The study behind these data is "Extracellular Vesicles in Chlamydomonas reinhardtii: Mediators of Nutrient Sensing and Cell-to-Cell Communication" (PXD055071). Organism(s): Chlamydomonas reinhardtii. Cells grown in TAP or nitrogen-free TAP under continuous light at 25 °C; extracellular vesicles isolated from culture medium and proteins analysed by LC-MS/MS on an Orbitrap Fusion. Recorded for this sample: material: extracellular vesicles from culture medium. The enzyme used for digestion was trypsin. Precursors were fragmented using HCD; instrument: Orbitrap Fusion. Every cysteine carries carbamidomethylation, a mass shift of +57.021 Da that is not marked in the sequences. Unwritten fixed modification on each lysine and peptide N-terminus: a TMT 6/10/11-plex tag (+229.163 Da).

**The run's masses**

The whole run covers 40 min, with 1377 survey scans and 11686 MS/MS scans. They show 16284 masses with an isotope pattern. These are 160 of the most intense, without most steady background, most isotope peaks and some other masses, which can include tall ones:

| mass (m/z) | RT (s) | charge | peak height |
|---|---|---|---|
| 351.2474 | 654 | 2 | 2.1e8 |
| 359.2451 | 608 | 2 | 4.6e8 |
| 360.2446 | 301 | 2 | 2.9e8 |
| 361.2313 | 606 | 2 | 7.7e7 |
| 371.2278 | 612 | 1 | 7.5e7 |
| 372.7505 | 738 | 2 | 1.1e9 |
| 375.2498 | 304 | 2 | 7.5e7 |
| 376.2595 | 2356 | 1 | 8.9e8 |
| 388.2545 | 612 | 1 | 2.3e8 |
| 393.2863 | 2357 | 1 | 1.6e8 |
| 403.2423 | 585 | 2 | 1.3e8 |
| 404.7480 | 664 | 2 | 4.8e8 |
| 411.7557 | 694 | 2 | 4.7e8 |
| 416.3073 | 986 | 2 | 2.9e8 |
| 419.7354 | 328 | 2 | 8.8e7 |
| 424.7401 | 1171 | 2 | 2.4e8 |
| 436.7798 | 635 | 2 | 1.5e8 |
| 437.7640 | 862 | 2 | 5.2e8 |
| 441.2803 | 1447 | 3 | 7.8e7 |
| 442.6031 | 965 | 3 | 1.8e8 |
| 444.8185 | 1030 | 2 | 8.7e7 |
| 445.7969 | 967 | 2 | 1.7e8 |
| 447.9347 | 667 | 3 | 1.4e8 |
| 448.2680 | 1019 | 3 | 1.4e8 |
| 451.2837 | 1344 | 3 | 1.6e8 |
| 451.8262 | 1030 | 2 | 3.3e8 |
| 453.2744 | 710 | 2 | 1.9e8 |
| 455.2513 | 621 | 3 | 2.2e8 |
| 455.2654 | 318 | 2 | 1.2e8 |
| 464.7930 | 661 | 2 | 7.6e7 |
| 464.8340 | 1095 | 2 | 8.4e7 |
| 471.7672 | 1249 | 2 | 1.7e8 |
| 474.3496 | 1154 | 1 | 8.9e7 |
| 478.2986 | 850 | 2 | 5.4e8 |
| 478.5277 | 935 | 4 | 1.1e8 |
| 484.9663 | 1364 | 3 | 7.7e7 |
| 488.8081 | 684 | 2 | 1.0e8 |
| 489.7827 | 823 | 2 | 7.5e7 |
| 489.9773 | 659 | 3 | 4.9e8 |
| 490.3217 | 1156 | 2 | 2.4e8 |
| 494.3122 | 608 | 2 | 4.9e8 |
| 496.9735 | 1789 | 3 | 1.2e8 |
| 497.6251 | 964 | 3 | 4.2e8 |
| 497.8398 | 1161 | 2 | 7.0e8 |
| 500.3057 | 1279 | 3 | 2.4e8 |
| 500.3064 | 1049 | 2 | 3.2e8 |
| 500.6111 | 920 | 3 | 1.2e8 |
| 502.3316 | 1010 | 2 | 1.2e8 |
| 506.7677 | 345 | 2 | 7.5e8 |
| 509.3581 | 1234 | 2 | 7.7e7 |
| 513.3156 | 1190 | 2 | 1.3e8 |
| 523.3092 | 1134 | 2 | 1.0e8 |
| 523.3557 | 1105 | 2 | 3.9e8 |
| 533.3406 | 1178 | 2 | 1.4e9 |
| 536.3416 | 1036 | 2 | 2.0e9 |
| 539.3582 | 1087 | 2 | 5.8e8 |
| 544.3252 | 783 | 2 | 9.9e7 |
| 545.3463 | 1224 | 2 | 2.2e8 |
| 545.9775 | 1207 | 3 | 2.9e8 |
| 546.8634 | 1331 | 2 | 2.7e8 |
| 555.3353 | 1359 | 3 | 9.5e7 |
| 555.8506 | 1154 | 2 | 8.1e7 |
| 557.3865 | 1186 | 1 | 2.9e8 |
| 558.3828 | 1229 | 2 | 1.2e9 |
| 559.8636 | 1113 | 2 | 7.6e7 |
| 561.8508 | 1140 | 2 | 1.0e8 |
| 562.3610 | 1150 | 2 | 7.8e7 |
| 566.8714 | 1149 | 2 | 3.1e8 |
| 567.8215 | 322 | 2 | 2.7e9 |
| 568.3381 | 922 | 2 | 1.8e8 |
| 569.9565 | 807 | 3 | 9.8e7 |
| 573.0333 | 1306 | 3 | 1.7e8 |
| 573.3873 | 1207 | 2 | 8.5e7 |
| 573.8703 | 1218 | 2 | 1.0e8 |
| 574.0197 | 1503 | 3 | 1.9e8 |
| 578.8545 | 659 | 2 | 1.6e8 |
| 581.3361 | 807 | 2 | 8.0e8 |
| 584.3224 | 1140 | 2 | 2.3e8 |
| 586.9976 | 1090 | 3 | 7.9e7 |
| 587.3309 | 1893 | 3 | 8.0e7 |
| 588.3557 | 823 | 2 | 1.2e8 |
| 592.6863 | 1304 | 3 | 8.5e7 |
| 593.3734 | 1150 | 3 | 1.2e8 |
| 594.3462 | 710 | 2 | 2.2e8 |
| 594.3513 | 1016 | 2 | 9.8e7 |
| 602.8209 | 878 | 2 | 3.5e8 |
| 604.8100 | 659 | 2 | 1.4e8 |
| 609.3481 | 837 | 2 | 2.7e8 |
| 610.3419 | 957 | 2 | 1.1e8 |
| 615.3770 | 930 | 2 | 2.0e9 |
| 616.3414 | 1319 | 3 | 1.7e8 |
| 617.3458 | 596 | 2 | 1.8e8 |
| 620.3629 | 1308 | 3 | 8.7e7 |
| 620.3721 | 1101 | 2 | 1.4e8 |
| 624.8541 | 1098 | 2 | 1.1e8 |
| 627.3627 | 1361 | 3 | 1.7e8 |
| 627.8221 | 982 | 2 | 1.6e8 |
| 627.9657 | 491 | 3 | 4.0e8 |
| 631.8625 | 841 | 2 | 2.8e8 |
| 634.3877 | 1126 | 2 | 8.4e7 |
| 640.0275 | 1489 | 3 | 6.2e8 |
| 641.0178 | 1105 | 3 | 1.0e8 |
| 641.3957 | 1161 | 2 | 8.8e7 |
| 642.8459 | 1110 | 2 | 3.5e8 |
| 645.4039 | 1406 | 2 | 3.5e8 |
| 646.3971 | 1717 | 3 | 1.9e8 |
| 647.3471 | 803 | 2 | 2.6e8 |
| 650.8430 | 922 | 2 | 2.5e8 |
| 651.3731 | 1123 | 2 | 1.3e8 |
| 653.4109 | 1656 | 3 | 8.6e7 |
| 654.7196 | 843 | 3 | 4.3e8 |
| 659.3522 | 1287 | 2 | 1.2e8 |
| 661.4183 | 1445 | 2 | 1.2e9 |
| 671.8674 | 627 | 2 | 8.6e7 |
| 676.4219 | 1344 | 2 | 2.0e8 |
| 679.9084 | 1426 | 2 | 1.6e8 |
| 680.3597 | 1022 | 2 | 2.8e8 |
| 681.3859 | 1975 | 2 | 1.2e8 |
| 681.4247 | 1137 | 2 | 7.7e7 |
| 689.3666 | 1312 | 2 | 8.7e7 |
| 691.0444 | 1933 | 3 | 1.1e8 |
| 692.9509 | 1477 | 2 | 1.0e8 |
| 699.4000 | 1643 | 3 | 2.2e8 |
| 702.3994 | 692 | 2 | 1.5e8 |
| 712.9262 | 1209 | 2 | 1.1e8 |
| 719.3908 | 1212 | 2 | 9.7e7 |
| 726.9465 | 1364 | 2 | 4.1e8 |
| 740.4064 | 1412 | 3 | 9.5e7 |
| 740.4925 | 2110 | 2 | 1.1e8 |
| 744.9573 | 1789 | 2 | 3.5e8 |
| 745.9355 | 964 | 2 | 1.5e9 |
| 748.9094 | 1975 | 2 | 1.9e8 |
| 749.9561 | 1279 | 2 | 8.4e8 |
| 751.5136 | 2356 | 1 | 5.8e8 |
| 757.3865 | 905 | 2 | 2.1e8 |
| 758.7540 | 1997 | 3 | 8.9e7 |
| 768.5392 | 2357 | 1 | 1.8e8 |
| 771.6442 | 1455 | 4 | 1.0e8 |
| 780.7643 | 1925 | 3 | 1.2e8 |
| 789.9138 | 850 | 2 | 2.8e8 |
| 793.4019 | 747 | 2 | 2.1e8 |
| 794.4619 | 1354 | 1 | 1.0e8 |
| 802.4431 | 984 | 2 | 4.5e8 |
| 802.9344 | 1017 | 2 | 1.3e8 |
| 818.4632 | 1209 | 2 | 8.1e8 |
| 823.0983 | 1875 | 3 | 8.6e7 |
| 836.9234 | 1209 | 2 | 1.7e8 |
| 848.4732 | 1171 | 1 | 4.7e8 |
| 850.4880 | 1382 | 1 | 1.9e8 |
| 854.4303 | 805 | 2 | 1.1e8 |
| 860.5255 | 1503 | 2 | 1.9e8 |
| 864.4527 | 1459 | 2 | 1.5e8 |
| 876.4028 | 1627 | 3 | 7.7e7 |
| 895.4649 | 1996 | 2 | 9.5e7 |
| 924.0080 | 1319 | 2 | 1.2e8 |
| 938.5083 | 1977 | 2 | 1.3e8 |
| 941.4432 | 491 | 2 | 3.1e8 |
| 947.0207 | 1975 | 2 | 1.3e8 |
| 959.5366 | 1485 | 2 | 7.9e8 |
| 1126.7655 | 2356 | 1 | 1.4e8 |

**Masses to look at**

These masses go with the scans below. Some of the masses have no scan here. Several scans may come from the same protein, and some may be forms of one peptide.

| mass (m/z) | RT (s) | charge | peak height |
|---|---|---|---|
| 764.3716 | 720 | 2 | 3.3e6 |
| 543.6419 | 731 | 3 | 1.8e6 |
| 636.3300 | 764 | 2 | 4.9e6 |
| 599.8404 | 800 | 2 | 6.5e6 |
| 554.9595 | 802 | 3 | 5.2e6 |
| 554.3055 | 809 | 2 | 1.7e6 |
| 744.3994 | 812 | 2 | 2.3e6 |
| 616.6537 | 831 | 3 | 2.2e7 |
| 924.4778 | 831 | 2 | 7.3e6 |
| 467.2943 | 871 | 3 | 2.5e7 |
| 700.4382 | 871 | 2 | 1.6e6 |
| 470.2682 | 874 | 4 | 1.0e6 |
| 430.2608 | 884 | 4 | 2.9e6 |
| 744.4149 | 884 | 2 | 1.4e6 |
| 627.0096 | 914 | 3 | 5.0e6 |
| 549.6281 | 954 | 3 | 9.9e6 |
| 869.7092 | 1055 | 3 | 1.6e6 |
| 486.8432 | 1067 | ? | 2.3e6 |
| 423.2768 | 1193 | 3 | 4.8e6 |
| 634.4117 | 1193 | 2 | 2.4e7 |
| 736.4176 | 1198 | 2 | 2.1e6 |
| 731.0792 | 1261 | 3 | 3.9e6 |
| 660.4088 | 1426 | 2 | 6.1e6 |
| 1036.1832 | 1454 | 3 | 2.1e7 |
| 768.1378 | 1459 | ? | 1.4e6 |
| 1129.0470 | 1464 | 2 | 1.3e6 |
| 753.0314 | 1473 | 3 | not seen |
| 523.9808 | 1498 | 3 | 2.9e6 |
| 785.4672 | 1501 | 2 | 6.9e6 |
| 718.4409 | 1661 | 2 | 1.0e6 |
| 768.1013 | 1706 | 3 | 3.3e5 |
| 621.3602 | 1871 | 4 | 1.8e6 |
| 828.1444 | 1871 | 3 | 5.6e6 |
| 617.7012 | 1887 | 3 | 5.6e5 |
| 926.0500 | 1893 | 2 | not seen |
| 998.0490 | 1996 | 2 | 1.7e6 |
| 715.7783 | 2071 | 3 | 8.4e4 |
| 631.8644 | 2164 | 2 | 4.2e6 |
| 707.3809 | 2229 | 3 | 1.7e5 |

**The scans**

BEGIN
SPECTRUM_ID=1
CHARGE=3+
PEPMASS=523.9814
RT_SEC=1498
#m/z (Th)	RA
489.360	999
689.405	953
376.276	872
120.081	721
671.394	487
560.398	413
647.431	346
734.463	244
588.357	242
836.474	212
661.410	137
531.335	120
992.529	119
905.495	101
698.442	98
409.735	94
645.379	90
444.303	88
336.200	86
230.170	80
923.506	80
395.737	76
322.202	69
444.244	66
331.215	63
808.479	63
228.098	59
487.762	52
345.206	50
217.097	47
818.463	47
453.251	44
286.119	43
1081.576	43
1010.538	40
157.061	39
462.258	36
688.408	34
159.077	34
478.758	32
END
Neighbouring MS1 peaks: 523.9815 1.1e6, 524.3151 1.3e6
Ion assignments: F immonium = 120.081, int. GT = 159.077, whole tag = 230.170, b1 = 331.215, y1 = 376.276, b2 = 444.303, y2 = 489.360, b3 = 531.335, y3 = 560.398, b4 = 588.357, y4 = 647.431, a5 = 661.410, b5-H2O = 671.394, b5 = 689.405, y5 = 734.463, a6 = 808.479, b6-H2O = 818.463, b6 = 836.474, b7-H2O = 905.495, b7 = 923.506, b8-H2O = 992.529, b8 = 1010.538, b9 = 1081.576
Top hit: TLSGTFSSALK
Estimated confidence: 0.99
From: Uncharacterized protein (CHLRE_16g680300v5, A8J3V5)

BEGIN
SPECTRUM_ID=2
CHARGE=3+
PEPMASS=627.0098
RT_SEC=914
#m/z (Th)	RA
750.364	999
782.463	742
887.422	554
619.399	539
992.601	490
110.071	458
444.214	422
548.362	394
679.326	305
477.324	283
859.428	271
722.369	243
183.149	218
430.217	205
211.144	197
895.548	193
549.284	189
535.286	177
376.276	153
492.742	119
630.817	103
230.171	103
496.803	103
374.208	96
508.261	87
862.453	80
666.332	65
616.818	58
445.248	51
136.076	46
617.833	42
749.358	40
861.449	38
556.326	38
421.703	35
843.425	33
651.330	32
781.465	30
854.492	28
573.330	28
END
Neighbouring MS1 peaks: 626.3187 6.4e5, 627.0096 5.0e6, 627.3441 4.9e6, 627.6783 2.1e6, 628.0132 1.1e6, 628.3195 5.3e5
Ion assignments: H immonium = 110.071, Y immonium = 136.076, int. PL-CO = 183.149, int. PL = 211.144, whole tag = 230.171, int. PLY = 374.208, y1 = 376.276, b6(2+) = 444.214, int. PLYA = 445.248, y2 = 477.324, b7(2+) = 492.742, y7(2+) = 496.803, b2 = 508.261, y3 = 548.362, b8(2+) = 549.284, y8-H2O(2+) = 556.326, y4 = 619.399, b9(2+) = 630.817, a4 = 651.330, b10(2+) = 666.332, b4 = 679.326, a5 = 722.369, b5 = 750.364, y5 = 782.463, a6 = 859.428, b6 = 887.422, y6 = 895.548, y7 = 992.601
Top hit: YDGNAHPLYAATK
Estimated confidence: 0.99
From: Carboxypeptidase (CHLRE_17g746597v5, A0A2K3CS44)

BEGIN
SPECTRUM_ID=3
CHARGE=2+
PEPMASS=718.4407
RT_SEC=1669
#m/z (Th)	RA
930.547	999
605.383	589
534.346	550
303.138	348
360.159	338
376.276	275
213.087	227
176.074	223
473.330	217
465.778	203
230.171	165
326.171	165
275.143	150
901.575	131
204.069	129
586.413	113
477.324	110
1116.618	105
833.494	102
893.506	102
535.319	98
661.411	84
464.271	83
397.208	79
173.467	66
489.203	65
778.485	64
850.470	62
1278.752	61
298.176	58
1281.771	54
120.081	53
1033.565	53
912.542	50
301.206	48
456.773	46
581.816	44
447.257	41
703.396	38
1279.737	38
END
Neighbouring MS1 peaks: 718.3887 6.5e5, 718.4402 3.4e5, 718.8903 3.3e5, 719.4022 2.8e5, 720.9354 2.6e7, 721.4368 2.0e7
Ion assignments: F immonium = 120.081, whole tag = 230.171, b1 = 301.206, y1 = 376.276, b2 = 464.271, y3 = 586.413, b5 = 703.396, b6 = 850.470, y6 = 901.575
Top hit: AYAPAFPLK
Estimated confidence: 0.90
From: 2-hydroxy-3-oxopropionate reductase (CHLRE_06g278148v5, A0A2K3DP15)

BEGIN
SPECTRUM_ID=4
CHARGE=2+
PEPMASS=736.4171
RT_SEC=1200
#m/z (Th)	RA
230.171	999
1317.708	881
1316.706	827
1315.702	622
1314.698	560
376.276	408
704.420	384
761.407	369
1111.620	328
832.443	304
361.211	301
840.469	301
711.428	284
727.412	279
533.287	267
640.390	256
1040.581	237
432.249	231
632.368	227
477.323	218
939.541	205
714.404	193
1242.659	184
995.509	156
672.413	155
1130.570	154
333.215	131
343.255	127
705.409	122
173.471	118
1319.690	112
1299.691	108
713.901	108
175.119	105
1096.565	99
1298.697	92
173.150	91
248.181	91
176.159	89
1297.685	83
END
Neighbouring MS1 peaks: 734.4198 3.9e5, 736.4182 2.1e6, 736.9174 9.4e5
Ion assignments: whole tag = 230.171, a1 = 333.215, b1 = 361.211, y1 = 376.276, b2 = 432.249, y2 = 477.323, b4 = 632.368, y3 = 640.390, y4 = 711.428, p-H2O(2+) = 727.412, b5 = 761.407, b6 = 832.443, y5 = 840.469, y6 = 939.541, b7 = 995.509, y7 = 1040.581, b8 = 1096.565, y8 = 1111.620
Top hit: MATVEAYTK
Estimated confidence: 0.99
From: cGMP-dependent protein kinase (CHLRE_16g663200v5, A0A2K3CTP9)

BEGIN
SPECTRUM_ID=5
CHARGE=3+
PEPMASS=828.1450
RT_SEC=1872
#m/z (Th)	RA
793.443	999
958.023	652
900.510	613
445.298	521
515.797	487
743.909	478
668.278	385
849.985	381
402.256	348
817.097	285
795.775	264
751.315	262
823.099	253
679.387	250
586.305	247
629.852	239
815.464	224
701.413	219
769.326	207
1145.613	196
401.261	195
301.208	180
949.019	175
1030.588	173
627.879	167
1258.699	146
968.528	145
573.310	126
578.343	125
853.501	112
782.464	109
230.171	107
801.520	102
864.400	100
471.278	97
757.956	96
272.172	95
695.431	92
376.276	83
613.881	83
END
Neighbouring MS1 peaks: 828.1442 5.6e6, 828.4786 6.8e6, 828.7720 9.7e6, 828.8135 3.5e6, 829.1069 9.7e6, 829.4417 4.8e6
Ion assignments: whole tag = 230.171, y1 = 376.276, b6(2+) = 578.343, b7(2+) = 627.879, y4 = 695.431, b8(2+) = 701.413, b9(2+) = 757.956, y5 = 782.464, b10(2+) = 815.464, y6 = 853.501, y7 = 968.528
Top hit: DLKPENVFIDASGYVK
Estimated confidence: 0.90
From: cGMP-dependent protein kinase (CHLRE_16g663200v5, A0A2K3CTP9)

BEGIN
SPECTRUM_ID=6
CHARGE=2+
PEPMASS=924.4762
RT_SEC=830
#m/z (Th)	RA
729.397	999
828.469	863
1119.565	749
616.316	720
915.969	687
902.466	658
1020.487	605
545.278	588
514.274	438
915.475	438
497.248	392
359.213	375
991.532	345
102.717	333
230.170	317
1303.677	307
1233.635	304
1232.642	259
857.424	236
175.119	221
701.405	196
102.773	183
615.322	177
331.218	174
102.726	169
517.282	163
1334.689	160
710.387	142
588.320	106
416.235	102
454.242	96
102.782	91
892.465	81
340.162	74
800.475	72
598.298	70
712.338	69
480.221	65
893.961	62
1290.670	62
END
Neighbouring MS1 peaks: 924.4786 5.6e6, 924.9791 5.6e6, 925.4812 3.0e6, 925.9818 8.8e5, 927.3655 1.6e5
Ion assignments: y1 = 175.119, whole tag = 230.170, a1 = 331.218, int. PGGQ = 340.162, b1 = 359.213, b2 = 416.235, y5-NH3 = 497.248, y5 = 514.274, a3 = 517.282, b3 = 545.278, a4 = 588.320, y6 = 615.322, b4 = 616.316, a5 = 701.405, y7-NH3 = 712.338, b5 = 729.397, a6 = 800.475, b6 = 828.469, y8 = 857.424, p-H2O(2+) = 915.475, p-NH3(2+) = 915.969, b7 = 991.532, y9 = 1020.487, y10 = 1119.565, y11 = 1232.642, b9 = 1233.635, y12 = 1303.677, b10 = 1334.689
Top hit: EGEAIVYQNTPGGQR
Estimated confidence: 0.99
From: cGMP-dependent protein kinase (CHLRE_16g663200v5, A0A2K3CTP9)

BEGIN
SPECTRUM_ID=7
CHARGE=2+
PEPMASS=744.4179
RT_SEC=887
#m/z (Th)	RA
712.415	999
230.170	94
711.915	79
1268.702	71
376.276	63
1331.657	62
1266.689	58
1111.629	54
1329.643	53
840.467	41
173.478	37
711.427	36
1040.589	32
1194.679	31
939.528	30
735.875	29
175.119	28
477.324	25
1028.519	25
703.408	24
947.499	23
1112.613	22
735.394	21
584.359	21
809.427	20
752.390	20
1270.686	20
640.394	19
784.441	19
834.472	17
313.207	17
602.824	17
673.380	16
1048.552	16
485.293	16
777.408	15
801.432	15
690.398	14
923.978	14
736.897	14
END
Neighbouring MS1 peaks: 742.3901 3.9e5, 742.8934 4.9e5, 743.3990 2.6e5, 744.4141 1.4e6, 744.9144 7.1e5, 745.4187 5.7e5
Relative to scan 4, this peptide measures about 16.00 Da heavier. Recurring here: scan 4's y1, y2, y3, y4, y5, y6, y7 and y8. Moved by the same mass: that scan's b5 to 777.408.
Ion assignments: whole tag = 230.170, y1 = 376.276, y2 = 477.324, b3-CH4SO = 485.293, b4-CH4SO = 584.359, y3 = 640.394, y4 = 711.427, p-CH4SO(2+) = 712.415, p-H2O(2+) = 735.394, b5 = 777.408, b6-CH4SO = 784.441, y5 = 840.467, y6 = 939.528, y7 = 1040.589, b8-CH4SO = 1048.552, y8 = 1111.629
Top hit: M[Oxidation]ATVEAYTK
Estimated confidence: 0.90
From: cGMP-dependent protein kinase (CHLRE_16g663200v5, A0A2K3CTP9)

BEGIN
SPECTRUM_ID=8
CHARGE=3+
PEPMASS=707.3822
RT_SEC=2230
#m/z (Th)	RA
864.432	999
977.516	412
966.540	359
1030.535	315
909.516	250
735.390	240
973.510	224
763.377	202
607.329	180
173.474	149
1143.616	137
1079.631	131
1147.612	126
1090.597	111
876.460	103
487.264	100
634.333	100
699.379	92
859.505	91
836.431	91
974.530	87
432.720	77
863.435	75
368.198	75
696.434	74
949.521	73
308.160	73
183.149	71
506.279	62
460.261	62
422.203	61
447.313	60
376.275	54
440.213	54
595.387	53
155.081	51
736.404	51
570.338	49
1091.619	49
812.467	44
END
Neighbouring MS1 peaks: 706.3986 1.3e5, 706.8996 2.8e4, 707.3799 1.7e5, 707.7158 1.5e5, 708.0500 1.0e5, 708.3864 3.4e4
Ion assignments: int. GP = 155.081, b2 = 460.261, y8(2+) = 487.264, y4 = 506.279, y5-CH4SO = 570.338, b3 = 607.329, y5 = 634.333, y6-CH4SO = 699.379, b4 = 735.390, y6 = 763.377, y7-CH4SO = 812.467, a5 = 836.431, b5 = 864.432, y7 = 876.460, y8-CH4SO = 909.516, a6 = 949.521, y9-CH4SO = 966.540, y8 = 973.510, b6 = 977.516, y9 = 1030.535, b7 = 1090.597, y10 = 1143.616, b8 = 1147.612
Top hit: ETFQEILGPLEQLM[Oxidation]AR
Estimated confidence: 0.99
From: cGMP-dependent protein kinase (CHLRE_16g663200v5, A0A2K3CTP9)

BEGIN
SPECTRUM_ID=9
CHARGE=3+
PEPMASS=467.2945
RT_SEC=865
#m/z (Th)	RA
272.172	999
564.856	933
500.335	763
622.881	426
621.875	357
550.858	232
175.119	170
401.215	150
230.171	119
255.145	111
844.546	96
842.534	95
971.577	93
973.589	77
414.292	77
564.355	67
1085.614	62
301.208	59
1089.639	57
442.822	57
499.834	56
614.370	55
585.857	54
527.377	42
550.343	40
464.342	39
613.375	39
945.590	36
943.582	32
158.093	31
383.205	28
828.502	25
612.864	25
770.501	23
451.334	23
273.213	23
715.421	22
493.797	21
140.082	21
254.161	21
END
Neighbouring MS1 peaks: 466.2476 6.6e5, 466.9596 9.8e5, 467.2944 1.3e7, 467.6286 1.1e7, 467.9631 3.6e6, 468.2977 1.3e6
Ion assignments: y1-NH3 = 158.093, y1 = 175.119, whole tag = 230.171, y2-H2O = 254.161, y2-NH3 = 255.145, y2 = 272.172, a1 = 273.213, b1 = 301.208, y3-H2O = 383.205, y3 = 401.215, b2 = 414.292, b4(2+) = 442.822, y6(2+) = 493.797, b5(2+) = 500.335, b3 = 527.377, y7(2+) = 550.343, b6(2+) = 564.856, int. LKDE = 715.421
Top hit: ALLKDEPR
Estimated confidence: 0.99
From: cGMP-dependent protein kinase (CHLRE_16g663200v5, A0A2K3CTP9)

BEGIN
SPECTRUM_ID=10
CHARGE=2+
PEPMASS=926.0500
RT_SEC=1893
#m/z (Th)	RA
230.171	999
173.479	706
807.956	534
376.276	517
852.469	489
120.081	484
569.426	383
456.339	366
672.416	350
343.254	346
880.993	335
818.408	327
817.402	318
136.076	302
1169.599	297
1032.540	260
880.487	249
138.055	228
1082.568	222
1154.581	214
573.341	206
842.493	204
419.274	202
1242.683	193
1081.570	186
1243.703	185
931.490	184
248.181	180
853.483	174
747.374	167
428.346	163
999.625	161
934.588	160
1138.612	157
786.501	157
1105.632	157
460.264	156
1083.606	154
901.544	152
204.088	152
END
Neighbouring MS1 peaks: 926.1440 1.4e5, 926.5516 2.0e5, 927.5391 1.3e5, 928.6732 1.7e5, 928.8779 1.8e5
Ion assignments: Y immonium = 136.076, whole tag = 230.171, b1 = 343.254, y1 = 376.276, a2 = 428.346, b2 = 456.339, b3 = 569.426, y5 = 852.469, b7 = 999.625, y7 = 1082.568, y8 = 1169.599
Top hit: LLIISTEPYSEK
Estimated confidence: 0.99
From: RuvB-like helicase (CHLRE_10g442700v5, A8II71)

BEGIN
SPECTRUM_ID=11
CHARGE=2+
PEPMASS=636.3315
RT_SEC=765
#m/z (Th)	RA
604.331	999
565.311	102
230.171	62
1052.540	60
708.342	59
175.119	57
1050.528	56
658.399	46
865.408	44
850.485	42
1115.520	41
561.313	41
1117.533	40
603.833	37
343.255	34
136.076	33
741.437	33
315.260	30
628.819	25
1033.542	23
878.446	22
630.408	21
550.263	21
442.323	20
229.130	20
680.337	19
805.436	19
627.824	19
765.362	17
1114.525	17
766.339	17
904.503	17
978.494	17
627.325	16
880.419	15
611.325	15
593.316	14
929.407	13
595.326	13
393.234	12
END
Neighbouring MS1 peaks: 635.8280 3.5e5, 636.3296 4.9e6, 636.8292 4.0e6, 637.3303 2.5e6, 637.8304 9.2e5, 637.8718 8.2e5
Ion assignments: Y immonium = 136.076, y1 = 175.119, whole tag = 230.171, a1 = 315.260, b1 = 343.255, b2 = 442.323, y4-CH4SO = 550.263, p-CH4SO(2+) = 604.331, p-H2O(2+) = 627.325, p-H2O(2+) iso1 = 627.824, a4 = 630.408, b4 = 658.399, b5-CH4SO = 741.437, y6-CH4SO = 766.339, b5 = 805.436, y7-CH4SO = 865.408, b6-CH4SO = 904.503, y7 = 929.407, b7-CH4SO = 1033.542
Top hit: IVSEM[Oxidation]YER
Estimated confidence: 0.90
From: cGMP-dependent protein kinase (CHLRE_16g663200v5, A0A2K3CTP9)

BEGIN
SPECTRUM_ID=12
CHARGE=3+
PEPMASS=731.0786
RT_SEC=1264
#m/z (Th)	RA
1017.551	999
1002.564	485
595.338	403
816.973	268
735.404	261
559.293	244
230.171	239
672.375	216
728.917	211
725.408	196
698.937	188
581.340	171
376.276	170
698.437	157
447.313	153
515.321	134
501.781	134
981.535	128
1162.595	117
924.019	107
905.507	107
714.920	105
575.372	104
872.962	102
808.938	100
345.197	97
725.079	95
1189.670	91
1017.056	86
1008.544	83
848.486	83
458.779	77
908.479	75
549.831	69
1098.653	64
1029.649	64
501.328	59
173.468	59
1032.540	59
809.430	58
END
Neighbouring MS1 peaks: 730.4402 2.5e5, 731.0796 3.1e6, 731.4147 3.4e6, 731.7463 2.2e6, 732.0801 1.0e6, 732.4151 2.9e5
Ion assignments: whole tag = 230.171, b1 = 345.197, y1 = 376.276, y2 = 447.313, b4(2+) = 458.779, y7(2+) = 501.781, b5(2+) = 515.321, b3 = 559.293, y3 = 575.372, b6(2+) = 595.338, b8(2+) = 672.375, p-H2O(3+) = 725.079, p-NH3(3+) = 725.408, b9(2+) = 728.917, y4 = 735.404, b10(2+) = 808.938, y10(2+) = 816.973, y5 = 848.486, b11(2+) = 872.962, y6 = 905.507, b12(2+) = 908.479, y12(2+) = 924.019, y7 = 1002.564, y8 = 1162.595, b6 = 1189.670
Top hit: DVDKLCPGLCQAK
Estimated confidence: 0.99
From: Golgi apparatus protein 1 (CHLRE_12g512000v5, A0A2K3D2H8)

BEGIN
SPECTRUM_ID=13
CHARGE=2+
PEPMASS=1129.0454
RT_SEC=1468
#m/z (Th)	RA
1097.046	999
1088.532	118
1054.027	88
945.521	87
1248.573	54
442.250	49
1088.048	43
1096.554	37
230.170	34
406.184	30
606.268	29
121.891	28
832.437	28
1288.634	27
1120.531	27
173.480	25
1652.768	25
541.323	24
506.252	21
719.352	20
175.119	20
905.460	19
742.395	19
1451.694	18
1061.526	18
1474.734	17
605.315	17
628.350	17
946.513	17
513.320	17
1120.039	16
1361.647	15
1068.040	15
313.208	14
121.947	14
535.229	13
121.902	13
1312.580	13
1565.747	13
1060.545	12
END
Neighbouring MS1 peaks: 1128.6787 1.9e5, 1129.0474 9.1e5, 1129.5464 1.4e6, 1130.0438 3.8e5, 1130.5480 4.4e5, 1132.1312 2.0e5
Ion assignments: y1 = 175.119, whole tag = 230.170, y3 = 406.184, b2-CH4SO = 442.250, b2 = 506.252, y4 = 535.229, b3-CH4SO = 541.323, b3 = 605.315, y5 = 606.268, b4-CH4SO = 628.350, y6 = 719.352, b5-CH4SO = 742.395, y7 = 832.437, b6-CH4SO = 905.460, y8 = 945.521, y9 = 1060.545, p-CH4SO(2+) = 1097.046, p-H2O(2+) = 1120.039, p-NH3(2+) = 1120.531, b9-CH4SO = 1248.573, y11 = 1288.634, b9 = 1312.580, b10-CH4SO = 1361.647, y12 = 1451.694, b11-CH4SO = 1474.734, y13 = 1565.747, y14 = 1652.768
Top hit: M[Oxidation]EVSNYNNDILLAEACR
Estimated confidence: 0.99
From: Golgi apparatus protein 1 (CHLRE_12g512000v5, A0A2K3D2H8)

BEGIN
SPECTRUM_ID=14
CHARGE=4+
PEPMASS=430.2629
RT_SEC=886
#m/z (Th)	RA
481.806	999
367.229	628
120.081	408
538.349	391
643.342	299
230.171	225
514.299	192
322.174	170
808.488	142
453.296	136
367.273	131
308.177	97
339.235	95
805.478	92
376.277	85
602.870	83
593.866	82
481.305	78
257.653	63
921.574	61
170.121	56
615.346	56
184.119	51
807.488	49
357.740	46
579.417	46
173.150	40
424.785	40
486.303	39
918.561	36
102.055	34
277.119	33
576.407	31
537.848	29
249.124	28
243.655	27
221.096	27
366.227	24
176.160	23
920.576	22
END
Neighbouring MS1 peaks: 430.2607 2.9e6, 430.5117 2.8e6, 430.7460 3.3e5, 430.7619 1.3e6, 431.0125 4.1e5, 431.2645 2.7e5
Ion assignments: E immonium = 102.055, F immonium = 120.081, b1(2+) = 184.119, whole tag = 230.171, int. FE-CO = 249.124, b2(2+) = 257.653, int. FE = 277.119, b3(2+) = 322.174, a1 = 339.235, b1 = 367.229, y2(2+) = 367.273, y1 = 376.277, y3(2+) = 424.785, y4(2+) = 453.296, y5(2+) = 481.806, a2 = 486.303, b2 = 514.299, y6(2+) = 538.349, y7-H2O(2+) = 593.866, y7(2+) = 602.870, a3 = 615.346, b3 = 643.342
Top hit: HFEIGGDKK
Estimated confidence: 0.99
From: Large ribosomal subunit protein eL42 (RPL44, P49213)

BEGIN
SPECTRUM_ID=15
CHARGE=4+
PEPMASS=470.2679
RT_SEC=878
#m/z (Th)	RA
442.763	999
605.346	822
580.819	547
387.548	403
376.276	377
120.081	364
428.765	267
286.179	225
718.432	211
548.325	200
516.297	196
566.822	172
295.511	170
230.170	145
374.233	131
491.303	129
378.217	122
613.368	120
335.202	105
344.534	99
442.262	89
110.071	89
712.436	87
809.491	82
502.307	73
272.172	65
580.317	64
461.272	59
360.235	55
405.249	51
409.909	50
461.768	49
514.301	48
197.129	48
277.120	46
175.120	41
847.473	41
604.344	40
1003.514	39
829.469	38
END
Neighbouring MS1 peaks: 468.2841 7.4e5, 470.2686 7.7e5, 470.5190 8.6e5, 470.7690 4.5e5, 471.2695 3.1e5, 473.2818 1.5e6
Ion assignments: H immonium = 110.071, F immonium = 120.081, whole tag = 230.170, int. FE = 277.120, b3(3+) = 295.511, b4(3+) = 344.534, b2(2+) = 374.233, y1 = 376.276, b5(3+) = 387.548, b3(2+) = 442.763, y2 = 491.303, b4(2+) = 516.297, y3 = 548.325, b5(2+) = 580.819, y4 = 605.346, y5 = 718.432, y6-H2O = 829.469, y6 = 847.473
Top hit: CKHFEIGGDK
Estimated confidence: 0.99
From: Large ribosomal subunit protein eL42 (RPL44, P49213)

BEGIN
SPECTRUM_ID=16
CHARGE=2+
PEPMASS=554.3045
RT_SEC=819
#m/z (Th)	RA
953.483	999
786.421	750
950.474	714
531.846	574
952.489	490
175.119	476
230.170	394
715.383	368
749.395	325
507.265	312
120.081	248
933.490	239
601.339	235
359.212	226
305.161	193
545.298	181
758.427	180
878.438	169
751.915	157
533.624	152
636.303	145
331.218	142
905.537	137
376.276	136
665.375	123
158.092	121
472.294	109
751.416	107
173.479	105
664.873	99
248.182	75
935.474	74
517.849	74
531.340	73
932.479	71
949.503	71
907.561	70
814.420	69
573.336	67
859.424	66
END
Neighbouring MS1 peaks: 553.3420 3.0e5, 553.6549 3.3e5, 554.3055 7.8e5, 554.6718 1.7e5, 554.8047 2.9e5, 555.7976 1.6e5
Ion assignments: F immonium = 120.081, y1-NH3 = 158.092, y1 = 175.119, whole tag = 230.170, y2-NH3 = 305.161, a1 = 331.218, b1 = 359.212, b2 = 472.294, y5 = 507.265, p-H2O(2+) = 545.298, a3 = 573.336, b3 = 601.339, y6 = 636.303, b5 = 715.383, y7 = 749.395, a6 = 758.427, b6 = 786.421, b7 = 933.490
Top hit: EIEGGAFR
Estimated confidence: 0.99
From: VHS domain-containing protein (CHLRE_06g302600v5, A0A2K3DR27)

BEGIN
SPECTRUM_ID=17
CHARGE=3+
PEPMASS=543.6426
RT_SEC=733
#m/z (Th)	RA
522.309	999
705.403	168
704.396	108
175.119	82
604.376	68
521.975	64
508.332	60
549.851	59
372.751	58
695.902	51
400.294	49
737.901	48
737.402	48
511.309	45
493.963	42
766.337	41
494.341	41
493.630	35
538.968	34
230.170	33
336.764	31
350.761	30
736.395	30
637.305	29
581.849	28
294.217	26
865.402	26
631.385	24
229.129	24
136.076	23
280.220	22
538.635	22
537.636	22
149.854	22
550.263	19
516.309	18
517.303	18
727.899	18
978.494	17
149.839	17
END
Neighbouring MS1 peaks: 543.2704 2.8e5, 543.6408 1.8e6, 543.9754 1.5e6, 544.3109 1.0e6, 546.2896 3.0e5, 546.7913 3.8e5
Ion assignments: Y immonium = 136.076, y1 = 175.119, whole tag = 230.170, b1(2+) = 294.217, b2(2+) = 350.761, b3(2+) = 400.294, b5(2+) = 508.332, p-CH4SO(3+) = 522.309, p-H2O(3+) = 537.636, y4-CH4SO = 550.263, b6(2+) = 581.849, b8(2+) = 727.899, y6-CH4SO = 766.337, y7-CH4SO = 865.402, y8-CH4SO = 978.494
Top hit: KIVSEM[Oxidation]YER
Estimated confidence: 0.90
From: cGMP-dependent protein kinase (CHLRE_16g663200v5, A0A2K3CTP9)

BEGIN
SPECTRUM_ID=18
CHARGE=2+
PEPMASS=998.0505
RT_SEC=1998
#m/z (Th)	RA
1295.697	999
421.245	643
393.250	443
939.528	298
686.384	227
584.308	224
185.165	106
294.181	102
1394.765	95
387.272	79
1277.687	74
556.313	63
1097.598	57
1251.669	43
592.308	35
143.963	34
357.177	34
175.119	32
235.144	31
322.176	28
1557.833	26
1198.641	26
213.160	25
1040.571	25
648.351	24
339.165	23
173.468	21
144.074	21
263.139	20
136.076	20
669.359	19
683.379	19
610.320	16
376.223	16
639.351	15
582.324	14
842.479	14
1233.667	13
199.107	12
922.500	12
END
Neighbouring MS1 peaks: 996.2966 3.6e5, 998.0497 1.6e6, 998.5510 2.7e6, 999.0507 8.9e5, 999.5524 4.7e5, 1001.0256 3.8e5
Ion assignments: no ion series assigned
Top hit: unassigned

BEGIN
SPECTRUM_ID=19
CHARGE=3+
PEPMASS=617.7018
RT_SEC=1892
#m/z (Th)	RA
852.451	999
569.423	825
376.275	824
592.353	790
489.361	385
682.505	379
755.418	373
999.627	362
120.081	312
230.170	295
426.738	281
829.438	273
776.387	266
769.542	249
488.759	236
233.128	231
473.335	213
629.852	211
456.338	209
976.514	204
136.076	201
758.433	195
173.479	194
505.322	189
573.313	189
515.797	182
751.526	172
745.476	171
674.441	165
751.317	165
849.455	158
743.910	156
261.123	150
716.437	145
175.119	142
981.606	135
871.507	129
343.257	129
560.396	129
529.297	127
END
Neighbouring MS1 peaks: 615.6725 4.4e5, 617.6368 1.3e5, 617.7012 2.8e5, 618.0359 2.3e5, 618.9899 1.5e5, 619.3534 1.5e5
The same neutral mass as scan 10, at another charge and at about the same time. Recurring here: that scan's b1, b2, b3, b7, y1 and y5.
Ion assignments: Y immonium = 136.076, whole tag = 230.170, int. PY-CO = 233.128, int. PY = 261.123, b1 = 343.257, y1 = 376.275, y5(2+) = 426.738, b2 = 456.338, y2 = 505.322, b3 = 569.423, y3 = 592.353, b4 = 682.505, b5-H2O = 751.526, y4 = 755.418, b5 = 769.542, y5 = 852.451, b7-H2O = 981.606, b7 = 999.627
Top hit: LLIISTEPYSEK
Estimated confidence: 0.99
From: RuvB-like helicase (CHLRE_10g442700v5, A8II71)

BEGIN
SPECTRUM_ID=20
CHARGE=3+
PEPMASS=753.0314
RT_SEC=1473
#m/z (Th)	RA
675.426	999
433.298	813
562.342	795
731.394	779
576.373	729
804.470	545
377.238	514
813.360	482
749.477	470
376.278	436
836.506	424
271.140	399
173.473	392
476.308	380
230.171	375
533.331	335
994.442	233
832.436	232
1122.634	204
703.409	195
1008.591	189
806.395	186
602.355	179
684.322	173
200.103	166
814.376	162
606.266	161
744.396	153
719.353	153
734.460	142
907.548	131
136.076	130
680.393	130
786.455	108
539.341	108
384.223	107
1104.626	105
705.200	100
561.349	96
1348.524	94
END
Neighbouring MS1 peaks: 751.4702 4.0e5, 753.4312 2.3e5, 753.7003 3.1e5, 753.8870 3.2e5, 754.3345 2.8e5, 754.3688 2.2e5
The same neutral mass as scan 13, at another charge and at about the same time. Shared peaks include scan 13's y5, y6 and y7.
Ion assignments: Y immonium = 136.076, whole tag = 230.171, y5 = 606.266, y6 = 719.353, b5 = 806.395, y7 = 832.436
Top hit: M[Oxidation]EVSNYNNDILLAEACR
Estimated confidence: 0.90
From: Golgi apparatus protein 1 (CHLRE_12g512000v5, A0A2K3D2H8)

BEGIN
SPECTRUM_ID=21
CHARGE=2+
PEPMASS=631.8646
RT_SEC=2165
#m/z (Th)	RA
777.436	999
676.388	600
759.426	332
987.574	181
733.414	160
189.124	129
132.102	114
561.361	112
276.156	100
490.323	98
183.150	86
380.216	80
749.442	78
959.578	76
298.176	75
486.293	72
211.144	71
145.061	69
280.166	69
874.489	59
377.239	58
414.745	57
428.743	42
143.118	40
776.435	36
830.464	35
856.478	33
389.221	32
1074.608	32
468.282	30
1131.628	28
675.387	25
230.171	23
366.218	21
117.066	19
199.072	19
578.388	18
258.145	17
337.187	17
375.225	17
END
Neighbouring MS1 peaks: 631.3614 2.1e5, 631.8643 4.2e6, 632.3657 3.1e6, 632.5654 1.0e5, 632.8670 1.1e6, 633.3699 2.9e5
Ion assignments: int. SG-CO = 117.066, y1 = 132.102, int. SG = 145.061, int. PL-CO = 183.150, y2 = 189.124, int. PL = 211.144, whole tag = 230.171, y3-H2O = 258.145, y3 = 276.156, int. PLS-H2O = 280.166, int. PLS = 298.176, b1 = 377.239, y5-H2O = 468.282, y5 = 486.293, b2 = 490.323, b3 = 561.361, b4 = 676.388, a5 = 749.442, b5-H2O = 759.426, b5 = 777.436, b6-H2O = 856.478, b6 = 874.489, a7 = 959.578, b7 = 987.574, b8 = 1074.608, b9 = 1131.628
Top hit: FLADTPLSGL
Estimated confidence: 0.99
From: Carboxypeptidase (CHLRE_17g746597v5, A0A2K3CS44)

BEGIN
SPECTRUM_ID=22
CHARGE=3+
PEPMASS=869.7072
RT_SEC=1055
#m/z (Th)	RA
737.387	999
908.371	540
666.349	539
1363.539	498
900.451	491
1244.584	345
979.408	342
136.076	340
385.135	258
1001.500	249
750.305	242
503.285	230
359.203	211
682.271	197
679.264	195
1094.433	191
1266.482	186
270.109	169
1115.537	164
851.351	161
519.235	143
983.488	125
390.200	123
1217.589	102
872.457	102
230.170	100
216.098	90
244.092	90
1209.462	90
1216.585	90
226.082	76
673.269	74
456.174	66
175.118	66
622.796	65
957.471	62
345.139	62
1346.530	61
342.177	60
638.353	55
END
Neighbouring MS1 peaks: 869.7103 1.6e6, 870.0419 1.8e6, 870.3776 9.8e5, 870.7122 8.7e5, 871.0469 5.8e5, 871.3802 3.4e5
Ion assignments: Y immonium = 136.076, y1 = 175.118, int. TN = 216.098, int. NE-H2O = 226.082, whole tag = 230.170, int. NE = 244.092, int. PGD = 270.109, y3-NH3 = 342.177, int. TNE = 345.139, y3 = 359.203, int. PGDD = 385.135, b1 = 390.200, int. PGDDA = 456.174, b2 = 503.285, y4 = 519.235, a3 = 638.353, b3 = 666.349, y13-H2O(2+) = 673.269, y5 = 679.264, y13(2+) = 682.271, b4 = 737.387, y6 = 750.305, y7 = 851.351, a5 = 872.457, b5 = 900.451, y8 = 908.371, y9 = 979.408, b6-H2O = 983.488, b6 = 1001.500, y10 = 1094.433, b7 = 1115.537, y11 = 1209.462, a8 = 1216.585, a8 iso1 = 1217.589, b8 = 1244.584, y12 = 1266.482, y13 = 1363.539
Top hit: CLYAYTNEPGDDAGTACCPSR
Estimated confidence: 0.99
From: Pherophorin domain-containing protein (CHLRE_03g1611502v5, A0A2K3DWF3)

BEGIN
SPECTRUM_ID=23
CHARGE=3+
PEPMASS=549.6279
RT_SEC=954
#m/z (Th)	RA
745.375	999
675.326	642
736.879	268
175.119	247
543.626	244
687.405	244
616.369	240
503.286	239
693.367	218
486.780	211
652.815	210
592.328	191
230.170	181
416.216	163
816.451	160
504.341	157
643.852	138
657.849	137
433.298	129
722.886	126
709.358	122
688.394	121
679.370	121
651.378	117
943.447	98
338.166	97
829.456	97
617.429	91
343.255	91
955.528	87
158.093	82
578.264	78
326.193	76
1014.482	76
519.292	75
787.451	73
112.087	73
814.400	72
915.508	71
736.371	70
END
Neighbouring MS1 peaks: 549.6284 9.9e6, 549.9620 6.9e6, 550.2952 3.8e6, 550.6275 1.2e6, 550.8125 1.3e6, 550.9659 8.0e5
Ion assignments: R-NH3 immonium = 112.087, y1-NH3 = 158.093, y1 = 175.119, whole tag = 230.170, y6(2+) = 338.166, b1 = 343.255, y7(2+) = 416.216, b6(2+) = 486.780, b2 = 503.286, p-H2O(3+) = 543.626, b8(2+) = 592.328, b3 = 616.369, y11(2+) = 652.815, b9(2+) = 657.849, y6 = 675.326, b4 = 687.405, b10(2+) = 693.367, b11(2+) = 736.879, y7-NH3 = 814.400, b5 = 816.451, y8-NH3 = 943.447, b6-NH3 = 955.528, y9-NH3 = 1014.482
Top hit: LCLAERPNMASR
Estimated confidence: 0.99
From: Golgi apparatus protein 1 (CHLRE_12g512000v5, A0A2K3D2H8)

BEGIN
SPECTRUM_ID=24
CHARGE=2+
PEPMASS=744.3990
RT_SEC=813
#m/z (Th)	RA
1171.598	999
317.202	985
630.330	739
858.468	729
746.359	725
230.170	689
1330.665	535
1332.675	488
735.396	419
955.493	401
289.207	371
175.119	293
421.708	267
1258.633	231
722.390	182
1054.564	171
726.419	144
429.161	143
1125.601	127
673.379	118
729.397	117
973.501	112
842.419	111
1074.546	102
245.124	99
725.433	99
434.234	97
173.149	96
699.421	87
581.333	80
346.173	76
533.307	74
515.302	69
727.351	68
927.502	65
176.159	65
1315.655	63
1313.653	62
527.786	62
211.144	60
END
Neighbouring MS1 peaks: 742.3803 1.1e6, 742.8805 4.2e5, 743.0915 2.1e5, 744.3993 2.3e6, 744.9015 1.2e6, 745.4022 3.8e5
Ion assignments: y1 = 175.119, int. PI = 211.144, whole tag = 230.170, y2-NH3 = 245.124, a1 = 289.207, b1 = 317.202, y3-NH3 = 346.173, int. PTDD = 429.161, y4 = 434.234, b3 = 515.302, y5 = 533.307, b4 = 630.330, y7-H2O = 725.433, y7-NH3 = 726.419, b5-H2O = 727.351, p-H2O(2+) = 735.396, y8 = 858.468, a7 = 927.502, b7 = 955.493, y9 = 973.501, b8 = 1054.564, y10 = 1074.546, b9 = 1125.601, y11 = 1171.598
Top hit: SPTDDPIVATSR
Estimated confidence: 0.99
From: Leucine-rich repeat-containing N-terminal plant-type domain-containing protein (CHLRE_17g737400v5, A0A2K3CRH8)

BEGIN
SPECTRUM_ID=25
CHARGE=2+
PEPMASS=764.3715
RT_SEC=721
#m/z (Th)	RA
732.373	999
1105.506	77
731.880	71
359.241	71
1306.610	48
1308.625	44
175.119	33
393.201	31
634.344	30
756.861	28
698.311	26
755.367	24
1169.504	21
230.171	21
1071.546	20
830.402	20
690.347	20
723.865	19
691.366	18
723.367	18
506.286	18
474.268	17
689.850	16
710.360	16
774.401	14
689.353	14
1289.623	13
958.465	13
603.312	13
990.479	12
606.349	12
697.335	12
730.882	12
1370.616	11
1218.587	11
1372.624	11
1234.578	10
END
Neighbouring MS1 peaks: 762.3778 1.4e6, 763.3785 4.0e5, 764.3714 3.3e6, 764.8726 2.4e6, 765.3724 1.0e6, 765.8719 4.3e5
Ion assignments: y1 = 175.119, whole tag = 230.171, y3 = 359.241, b1 = 393.201, y4 = 474.268, b2 = 506.286, y5 = 603.312, a3 = 606.349, b3 = 634.344, y6 = 690.347, b4 = 691.366, p-CH4SO(2+) = 732.373, p-H2O(2+) = 755.367, b5-CH4SO = 774.401, y8-CH4SO = 830.402, y9-CH4SO = 958.465, b7-CH4SO = 990.479, y10-CH4SO = 1071.546, b8-CH4SO = 1105.506, b8 = 1169.504, b9-CH4SO = 1218.587, b10-CH4SO = 1289.623
Top hit: M[Dioxidation]LQGM[Oxidation]SEDLAR
Estimated confidence: 0.90
From: cGMP-dependent protein kinase (CHLRE_16g663200v5, A0A2K3CTP9)

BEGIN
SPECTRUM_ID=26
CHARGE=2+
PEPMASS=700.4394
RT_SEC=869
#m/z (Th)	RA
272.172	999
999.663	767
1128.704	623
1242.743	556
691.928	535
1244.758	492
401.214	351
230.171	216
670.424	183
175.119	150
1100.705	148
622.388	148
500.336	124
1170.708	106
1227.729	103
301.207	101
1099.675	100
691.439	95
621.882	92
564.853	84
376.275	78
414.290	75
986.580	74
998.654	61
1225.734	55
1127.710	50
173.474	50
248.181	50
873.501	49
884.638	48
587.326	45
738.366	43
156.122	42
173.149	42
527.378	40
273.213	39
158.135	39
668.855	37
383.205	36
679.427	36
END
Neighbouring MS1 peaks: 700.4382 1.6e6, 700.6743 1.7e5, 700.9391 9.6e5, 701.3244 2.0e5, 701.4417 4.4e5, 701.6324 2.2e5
Same neutral mass as scan 9, at another charge and at about the same time. The peaks in common include that scan's b1, b2, b3, b5(2+), b6(2+), y1, y2 and y3.
Ion assignments: y1 = 175.119, whole tag = 230.171, y2 = 272.172, a1 = 273.213, b1 = 301.207, y3-H2O = 383.205, y3 = 401.214, b2 = 414.290, b5(2+) = 500.336, b3 = 527.378, b6(2+) = 564.853, p-H2O(2+) = 691.439, p-NH3(2+) = 691.928, y5 = 873.501, b4 = 884.638, y6 = 986.580, b5 = 999.663, y7 = 1099.675, a6 = 1100.705, b6 = 1128.704, b7 = 1225.734
Top hit: ALLKDEPR
Estimated confidence: 0.99
From: cGMP-dependent protein kinase (CHLRE_16g663200v5, A0A2K3CTP9)

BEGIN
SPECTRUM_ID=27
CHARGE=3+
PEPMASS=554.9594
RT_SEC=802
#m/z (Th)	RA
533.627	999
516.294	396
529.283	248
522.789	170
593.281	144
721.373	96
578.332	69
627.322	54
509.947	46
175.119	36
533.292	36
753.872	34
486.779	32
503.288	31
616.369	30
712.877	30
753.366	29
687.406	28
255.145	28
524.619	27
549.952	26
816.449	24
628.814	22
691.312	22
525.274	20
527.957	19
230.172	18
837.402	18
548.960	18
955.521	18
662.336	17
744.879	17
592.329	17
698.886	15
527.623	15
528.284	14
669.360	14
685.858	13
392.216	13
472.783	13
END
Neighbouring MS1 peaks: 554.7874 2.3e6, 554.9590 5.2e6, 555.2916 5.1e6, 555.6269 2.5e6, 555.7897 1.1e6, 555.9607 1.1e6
Relative to scan 23, the neutral mass is about 15.99 Da heavier. The peaks in common include that scan's b2, b3, b4, b5, b6(2+), b8(2+) and y1. Shifted by that mass, divided by the ion's charge: scan 23's b11(2+) to 744.879.
Ion assignments: y1 = 175.119, whole tag = 230.172, b6(2+) = 486.779, b2 = 503.288, p-CH4SO(3+) = 533.627, p-H2O(3+) = 548.960, b8(2+) = 592.329, b3 = 616.369, y6-CH4SO = 627.322, b4 = 687.406, b11(2+) = 744.879, b5 = 816.449, b6-NH3 = 955.521
Top hit: LCLAERPNM[Oxidation]ASR
Estimated confidence: 0.90
From: Golgi apparatus protein 1 (CHLRE_12g512000v5, A0A2K3D2H8)

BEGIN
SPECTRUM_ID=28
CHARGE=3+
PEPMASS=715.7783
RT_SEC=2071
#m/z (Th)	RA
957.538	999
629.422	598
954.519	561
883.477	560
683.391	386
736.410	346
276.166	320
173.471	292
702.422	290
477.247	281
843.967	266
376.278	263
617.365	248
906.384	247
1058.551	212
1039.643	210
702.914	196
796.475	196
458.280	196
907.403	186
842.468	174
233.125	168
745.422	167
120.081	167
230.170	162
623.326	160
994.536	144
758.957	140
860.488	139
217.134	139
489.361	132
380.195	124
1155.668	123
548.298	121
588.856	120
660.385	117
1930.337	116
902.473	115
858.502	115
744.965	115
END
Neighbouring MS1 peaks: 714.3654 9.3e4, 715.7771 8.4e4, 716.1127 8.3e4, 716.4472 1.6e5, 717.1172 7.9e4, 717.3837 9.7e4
Ion assignments: whole tag = 230.170, y1 = 376.278, b10(2+) = 588.856, b11(2+) = 617.365, y4 = 629.422, b13(2+) = 702.422, b14(2+) = 758.957, b9 = 1039.643
Top hit: ILGLGDLGAHGLGIPVGK
Estimated confidence: 0.90
From: Uncharacterized protein (CHLRE_01g022500v5, A8HPY0)

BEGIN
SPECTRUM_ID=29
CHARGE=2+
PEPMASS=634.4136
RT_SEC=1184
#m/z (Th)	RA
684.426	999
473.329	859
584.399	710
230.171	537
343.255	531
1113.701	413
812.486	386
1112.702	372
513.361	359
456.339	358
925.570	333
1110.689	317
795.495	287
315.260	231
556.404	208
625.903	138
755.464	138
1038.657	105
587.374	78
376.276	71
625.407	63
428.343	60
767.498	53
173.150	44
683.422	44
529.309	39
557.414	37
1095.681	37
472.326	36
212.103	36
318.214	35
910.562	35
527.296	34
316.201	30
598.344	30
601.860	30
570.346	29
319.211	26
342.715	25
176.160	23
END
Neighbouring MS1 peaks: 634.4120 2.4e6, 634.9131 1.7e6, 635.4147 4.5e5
Ion assignments: int. PN = 212.103, whole tag = 230.171, a1 = 315.260, y4(2+) = 342.715, b1 = 343.255, y1 = 376.276, a2 = 428.343, b2 = 456.339, y2 = 473.329, b3 = 513.361, a4 = 556.404, y3-NH3 = 570.346, b4 = 584.399, y3 = 587.374, p-H2O(2+) = 625.407, p-NH3(2+) = 625.903, y4 = 684.426, y5 = 755.464, a6 = 767.498, b6 = 795.495, y6 = 812.486, y7 = 925.570
Top hit: LLGAPNPK
Estimated confidence: 0.99
From: Uncharacterized protein (CHLRE_16g680300v5, A8J3V5)

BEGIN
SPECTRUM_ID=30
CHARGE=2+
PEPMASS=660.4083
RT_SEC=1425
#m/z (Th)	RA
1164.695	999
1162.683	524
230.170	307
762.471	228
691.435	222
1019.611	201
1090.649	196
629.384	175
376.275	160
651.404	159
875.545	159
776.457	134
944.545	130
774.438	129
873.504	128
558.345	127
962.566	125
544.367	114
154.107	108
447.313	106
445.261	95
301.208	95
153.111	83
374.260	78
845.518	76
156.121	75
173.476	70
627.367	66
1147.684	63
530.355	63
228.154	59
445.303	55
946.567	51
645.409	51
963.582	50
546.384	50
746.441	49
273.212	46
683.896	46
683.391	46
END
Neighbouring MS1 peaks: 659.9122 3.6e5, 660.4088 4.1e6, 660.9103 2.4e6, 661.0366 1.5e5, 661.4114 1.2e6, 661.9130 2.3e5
Ion assignments: no ion series assigned
Top hit: none found

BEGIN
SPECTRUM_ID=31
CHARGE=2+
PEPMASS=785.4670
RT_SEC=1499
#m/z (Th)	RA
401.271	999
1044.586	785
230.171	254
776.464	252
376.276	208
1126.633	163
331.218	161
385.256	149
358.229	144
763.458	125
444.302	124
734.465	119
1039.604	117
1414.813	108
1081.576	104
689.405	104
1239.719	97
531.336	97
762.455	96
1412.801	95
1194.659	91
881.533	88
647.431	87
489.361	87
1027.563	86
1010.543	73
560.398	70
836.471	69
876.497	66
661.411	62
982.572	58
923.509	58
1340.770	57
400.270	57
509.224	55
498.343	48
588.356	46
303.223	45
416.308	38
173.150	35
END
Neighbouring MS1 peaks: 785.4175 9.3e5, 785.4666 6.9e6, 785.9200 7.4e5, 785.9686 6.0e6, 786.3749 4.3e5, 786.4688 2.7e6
The same neutral mass as scan 1, in a different charge state and at about the same time. Shared peaks include scan 1's b7, b8, b9, y1, y2, y3, y4 and y5.
Ion assignments: whole tag = 230.171, a1 = 303.223, b1 = 331.218, y1 = 376.276, a2 = 416.308, b2 = 444.302, y2 = 489.361, b3 = 531.336, y3 = 560.398, b4 = 588.356, y4 = 647.431, a5 = 661.411, b5 = 689.405, y5 = 734.465, p-H2O(2+) = 776.464, b6 = 836.471, y6 = 881.533, b7 = 923.509, y7 = 982.572, b8 = 1010.543, y8 = 1039.604, b9 = 1081.576, y9 = 1126.633, b10 = 1194.659, y10 = 1239.719
Top hit: TLSGTFSSALK
Estimated confidence: 0.99
From: Uncharacterized protein (CHLRE_16g680300v5, A8J3V5)

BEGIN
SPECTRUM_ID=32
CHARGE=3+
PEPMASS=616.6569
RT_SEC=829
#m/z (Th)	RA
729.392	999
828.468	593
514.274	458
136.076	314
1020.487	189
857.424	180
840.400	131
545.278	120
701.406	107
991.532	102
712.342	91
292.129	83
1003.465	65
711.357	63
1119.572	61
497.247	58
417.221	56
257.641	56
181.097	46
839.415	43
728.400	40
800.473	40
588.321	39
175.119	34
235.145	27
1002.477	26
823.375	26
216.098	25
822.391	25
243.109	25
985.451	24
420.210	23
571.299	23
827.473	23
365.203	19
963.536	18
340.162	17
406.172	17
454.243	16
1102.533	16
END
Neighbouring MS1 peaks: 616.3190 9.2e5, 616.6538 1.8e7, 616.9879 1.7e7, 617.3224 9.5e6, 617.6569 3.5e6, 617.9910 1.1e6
The same neutral mass as scan 6, at another charge and at about the same time. Shared peaks include that scan's b3, b5, b6, b7, y1, y5, y8 and y9.
Ion assignments: Y immonium = 136.076, y1 = 175.119, int. NT = 216.098, int. QN = 243.109, y5(2+) = 257.641, int. YQ = 292.129, int. PGGQ = 340.162, int. YQN = 406.172, y4 = 417.221, y8-H2O(2+) = 420.210, y5-NH3 = 497.247, y5 = 514.274, b3 = 545.278, a5 = 701.406, y7-H2O = 711.357, y7-NH3 = 712.342, b5 = 729.392, a6 = 800.473, b6 = 828.468, y8-H2O = 839.415, y8-NH3 = 840.400, y8 = 857.424, a7 = 963.536, b7 = 991.532, y9-H2O = 1002.477, y9-NH3 = 1003.465, y9 = 1020.487, y10-NH3 = 1102.533
Top hit: EGEAIVYQNTPGGQR
Estimated confidence: 0.99
From: cGMP-dependent protein kinase (CHLRE_16g663200v5, A0A2K3CTP9)

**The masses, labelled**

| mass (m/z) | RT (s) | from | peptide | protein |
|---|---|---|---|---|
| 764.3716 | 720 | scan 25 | M[Dioxidation]LQGM[Oxidation]SEDLAR | cGMP-dependent protein kinase (A0A2K3CTP9) |
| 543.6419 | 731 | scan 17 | KIVSEM[Oxidation]YER | cGMP-dependent protein kinase (A0A2K3CTP9) |
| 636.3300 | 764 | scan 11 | IVSEM[Oxidation]YER | cGMP-dependent protein kinase (A0A2K3CTP9) |
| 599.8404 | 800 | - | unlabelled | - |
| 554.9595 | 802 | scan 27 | LCLAERPNM[Oxidation]ASR | Golgi apparatus protein 1 (A0A2K3D2H8) |
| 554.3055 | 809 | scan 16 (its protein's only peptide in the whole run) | EIEGGAFR | VHS domain-containing protein (A0A2K3DR27) (rests on one peptide) |
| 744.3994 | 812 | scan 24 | SPTDDPIVATSR | Leucine-rich repeat-containing N-terminal plant-type domain-containing protein (A0A2K3CRH8) |
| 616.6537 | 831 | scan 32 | EGEAIVYQNTPGGQR | cGMP-dependent protein kinase (A0A2K3CTP9) |
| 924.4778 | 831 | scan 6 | EGEAIVYQNTPGGQR | cGMP-dependent protein kinase (A0A2K3CTP9) |
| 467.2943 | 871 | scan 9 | ALLKDEPR | cGMP-dependent protein kinase (A0A2K3CTP9) |
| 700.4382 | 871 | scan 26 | ALLKDEPR | cGMP-dependent protein kinase (A0A2K3CTP9) |
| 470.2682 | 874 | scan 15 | CKHFEIGGDK | RPL44 |
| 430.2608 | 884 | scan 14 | HFEIGGDKK | RPL44 |
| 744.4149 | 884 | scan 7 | M[Oxidation]ATVEAYTK | cGMP-dependent protein kinase (A0A2K3CTP9) |
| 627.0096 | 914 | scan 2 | YDGNAHPLYAATK | Carboxypeptidase (A0A2K3CS44) |
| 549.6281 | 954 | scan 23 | LCLAERPNMASR | Golgi apparatus protein 1 (A0A2K3D2H8) |
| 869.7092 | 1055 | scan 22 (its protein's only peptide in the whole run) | CLYAYTNEPGDDAGTACCPSR | Pherophorin domain-containing protein (A0A2K3DWF3) (rests on one peptide) |
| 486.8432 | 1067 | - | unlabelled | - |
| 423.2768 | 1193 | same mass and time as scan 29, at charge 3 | LLGAPNPK | Uncharacterized protein (A8J3V5) |
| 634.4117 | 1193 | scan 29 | LLGAPNPK | Uncharacterized protein (A8J3V5) |
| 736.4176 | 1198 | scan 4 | MATVEAYTK | cGMP-dependent protein kinase (A0A2K3CTP9) |
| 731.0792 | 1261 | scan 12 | DVDKLCPGLCQAK | Golgi apparatus protein 1 (A0A2K3D2H8) |
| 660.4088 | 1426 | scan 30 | unlabelled | - |
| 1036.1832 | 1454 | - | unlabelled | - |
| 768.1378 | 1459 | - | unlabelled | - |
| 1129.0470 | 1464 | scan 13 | M[Oxidation]EVSNYNNDILLAEACR | Golgi apparatus protein 1 (A0A2K3D2H8) |
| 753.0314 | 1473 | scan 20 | M[Oxidation]EVSNYNNDILLAEACR | Golgi apparatus protein 1 (A0A2K3D2H8) |
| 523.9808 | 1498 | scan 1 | TLSGTFSSALK | Uncharacterized protein (A8J3V5) |
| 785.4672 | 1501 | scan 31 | TLSGTFSSALK | Uncharacterized protein (A8J3V5) |
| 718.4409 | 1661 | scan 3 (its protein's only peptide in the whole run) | AYAPAFPLK | 2-hydroxy-3-oxopropionate reductase (A0A2K3DP15) (rests on one peptide) |
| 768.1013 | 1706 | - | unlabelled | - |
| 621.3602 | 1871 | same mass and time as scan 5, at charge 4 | DLKPENVFIDASGYVK | cGMP-dependent protein kinase (A0A2K3CTP9) |
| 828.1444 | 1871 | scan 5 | DLKPENVFIDASGYVK | cGMP-dependent protein kinase (A0A2K3CTP9) |
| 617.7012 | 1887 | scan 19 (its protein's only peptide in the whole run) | LLIISTEPYSEK | RuvB-like helicase (A8II71) (rests on one peptide) |
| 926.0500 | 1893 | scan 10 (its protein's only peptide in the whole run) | LLIISTEPYSEK | RuvB-like helicase (A8II71) (rests on one peptide) |
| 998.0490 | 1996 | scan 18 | unlabelled | - |
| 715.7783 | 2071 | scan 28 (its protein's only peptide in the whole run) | ILGLGDLGAHGLGIPVGK | Uncharacterized protein (A8HPY0) (rests on one peptide) |
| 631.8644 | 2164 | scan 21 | FLADTPLSGL | Carboxypeptidase (A0A2K3CS44) |
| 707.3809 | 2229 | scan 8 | ETFQEILGPLEQLM[Oxidation]AR | cGMP-dependent protein kinase (A0A2K3CTP9) |

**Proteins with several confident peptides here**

- Scans 1, 29 and 31: 2 peptides of Uncharacterized protein (CHLRE_16g680300v5, A8J3V5). These scans cover residues 52-59 and 245-255 of its 351 residues.
- Scans 2 and 21: 2 peptides of Carboxypeptidase (CHLRE_17g746597v5, A0A2K3CS44). These scans cover residues 248-260 and 542-551 of its 551 residues.
- Scans 4, 5, 6, 7, 8, 9, 11, 17, 25, 26 and 32: 8 peptides of cGMP-dependent protein kinase (CHLRE_16g663200v5, A0A2K3CTP9). These scans cover residues 57-65, 213-227, 242-258, 267-282, 477-487 and 509-524 of its 707 residues.
- Scans 12, 13, 20, 23 and 27: 3 peptides of Golgi apparatus protein 1 (CHLRE_12g512000v5, A0A2K3D2H8). These scans cover residues 691-703, 738-754 and 939-950 of its 1094 residues.
- Scans 14 and 15: 2 peptides of Large ribosomal subunit protein eL42 (RPL44, P49213). These scans cover residues 86-96 of its 99 residues.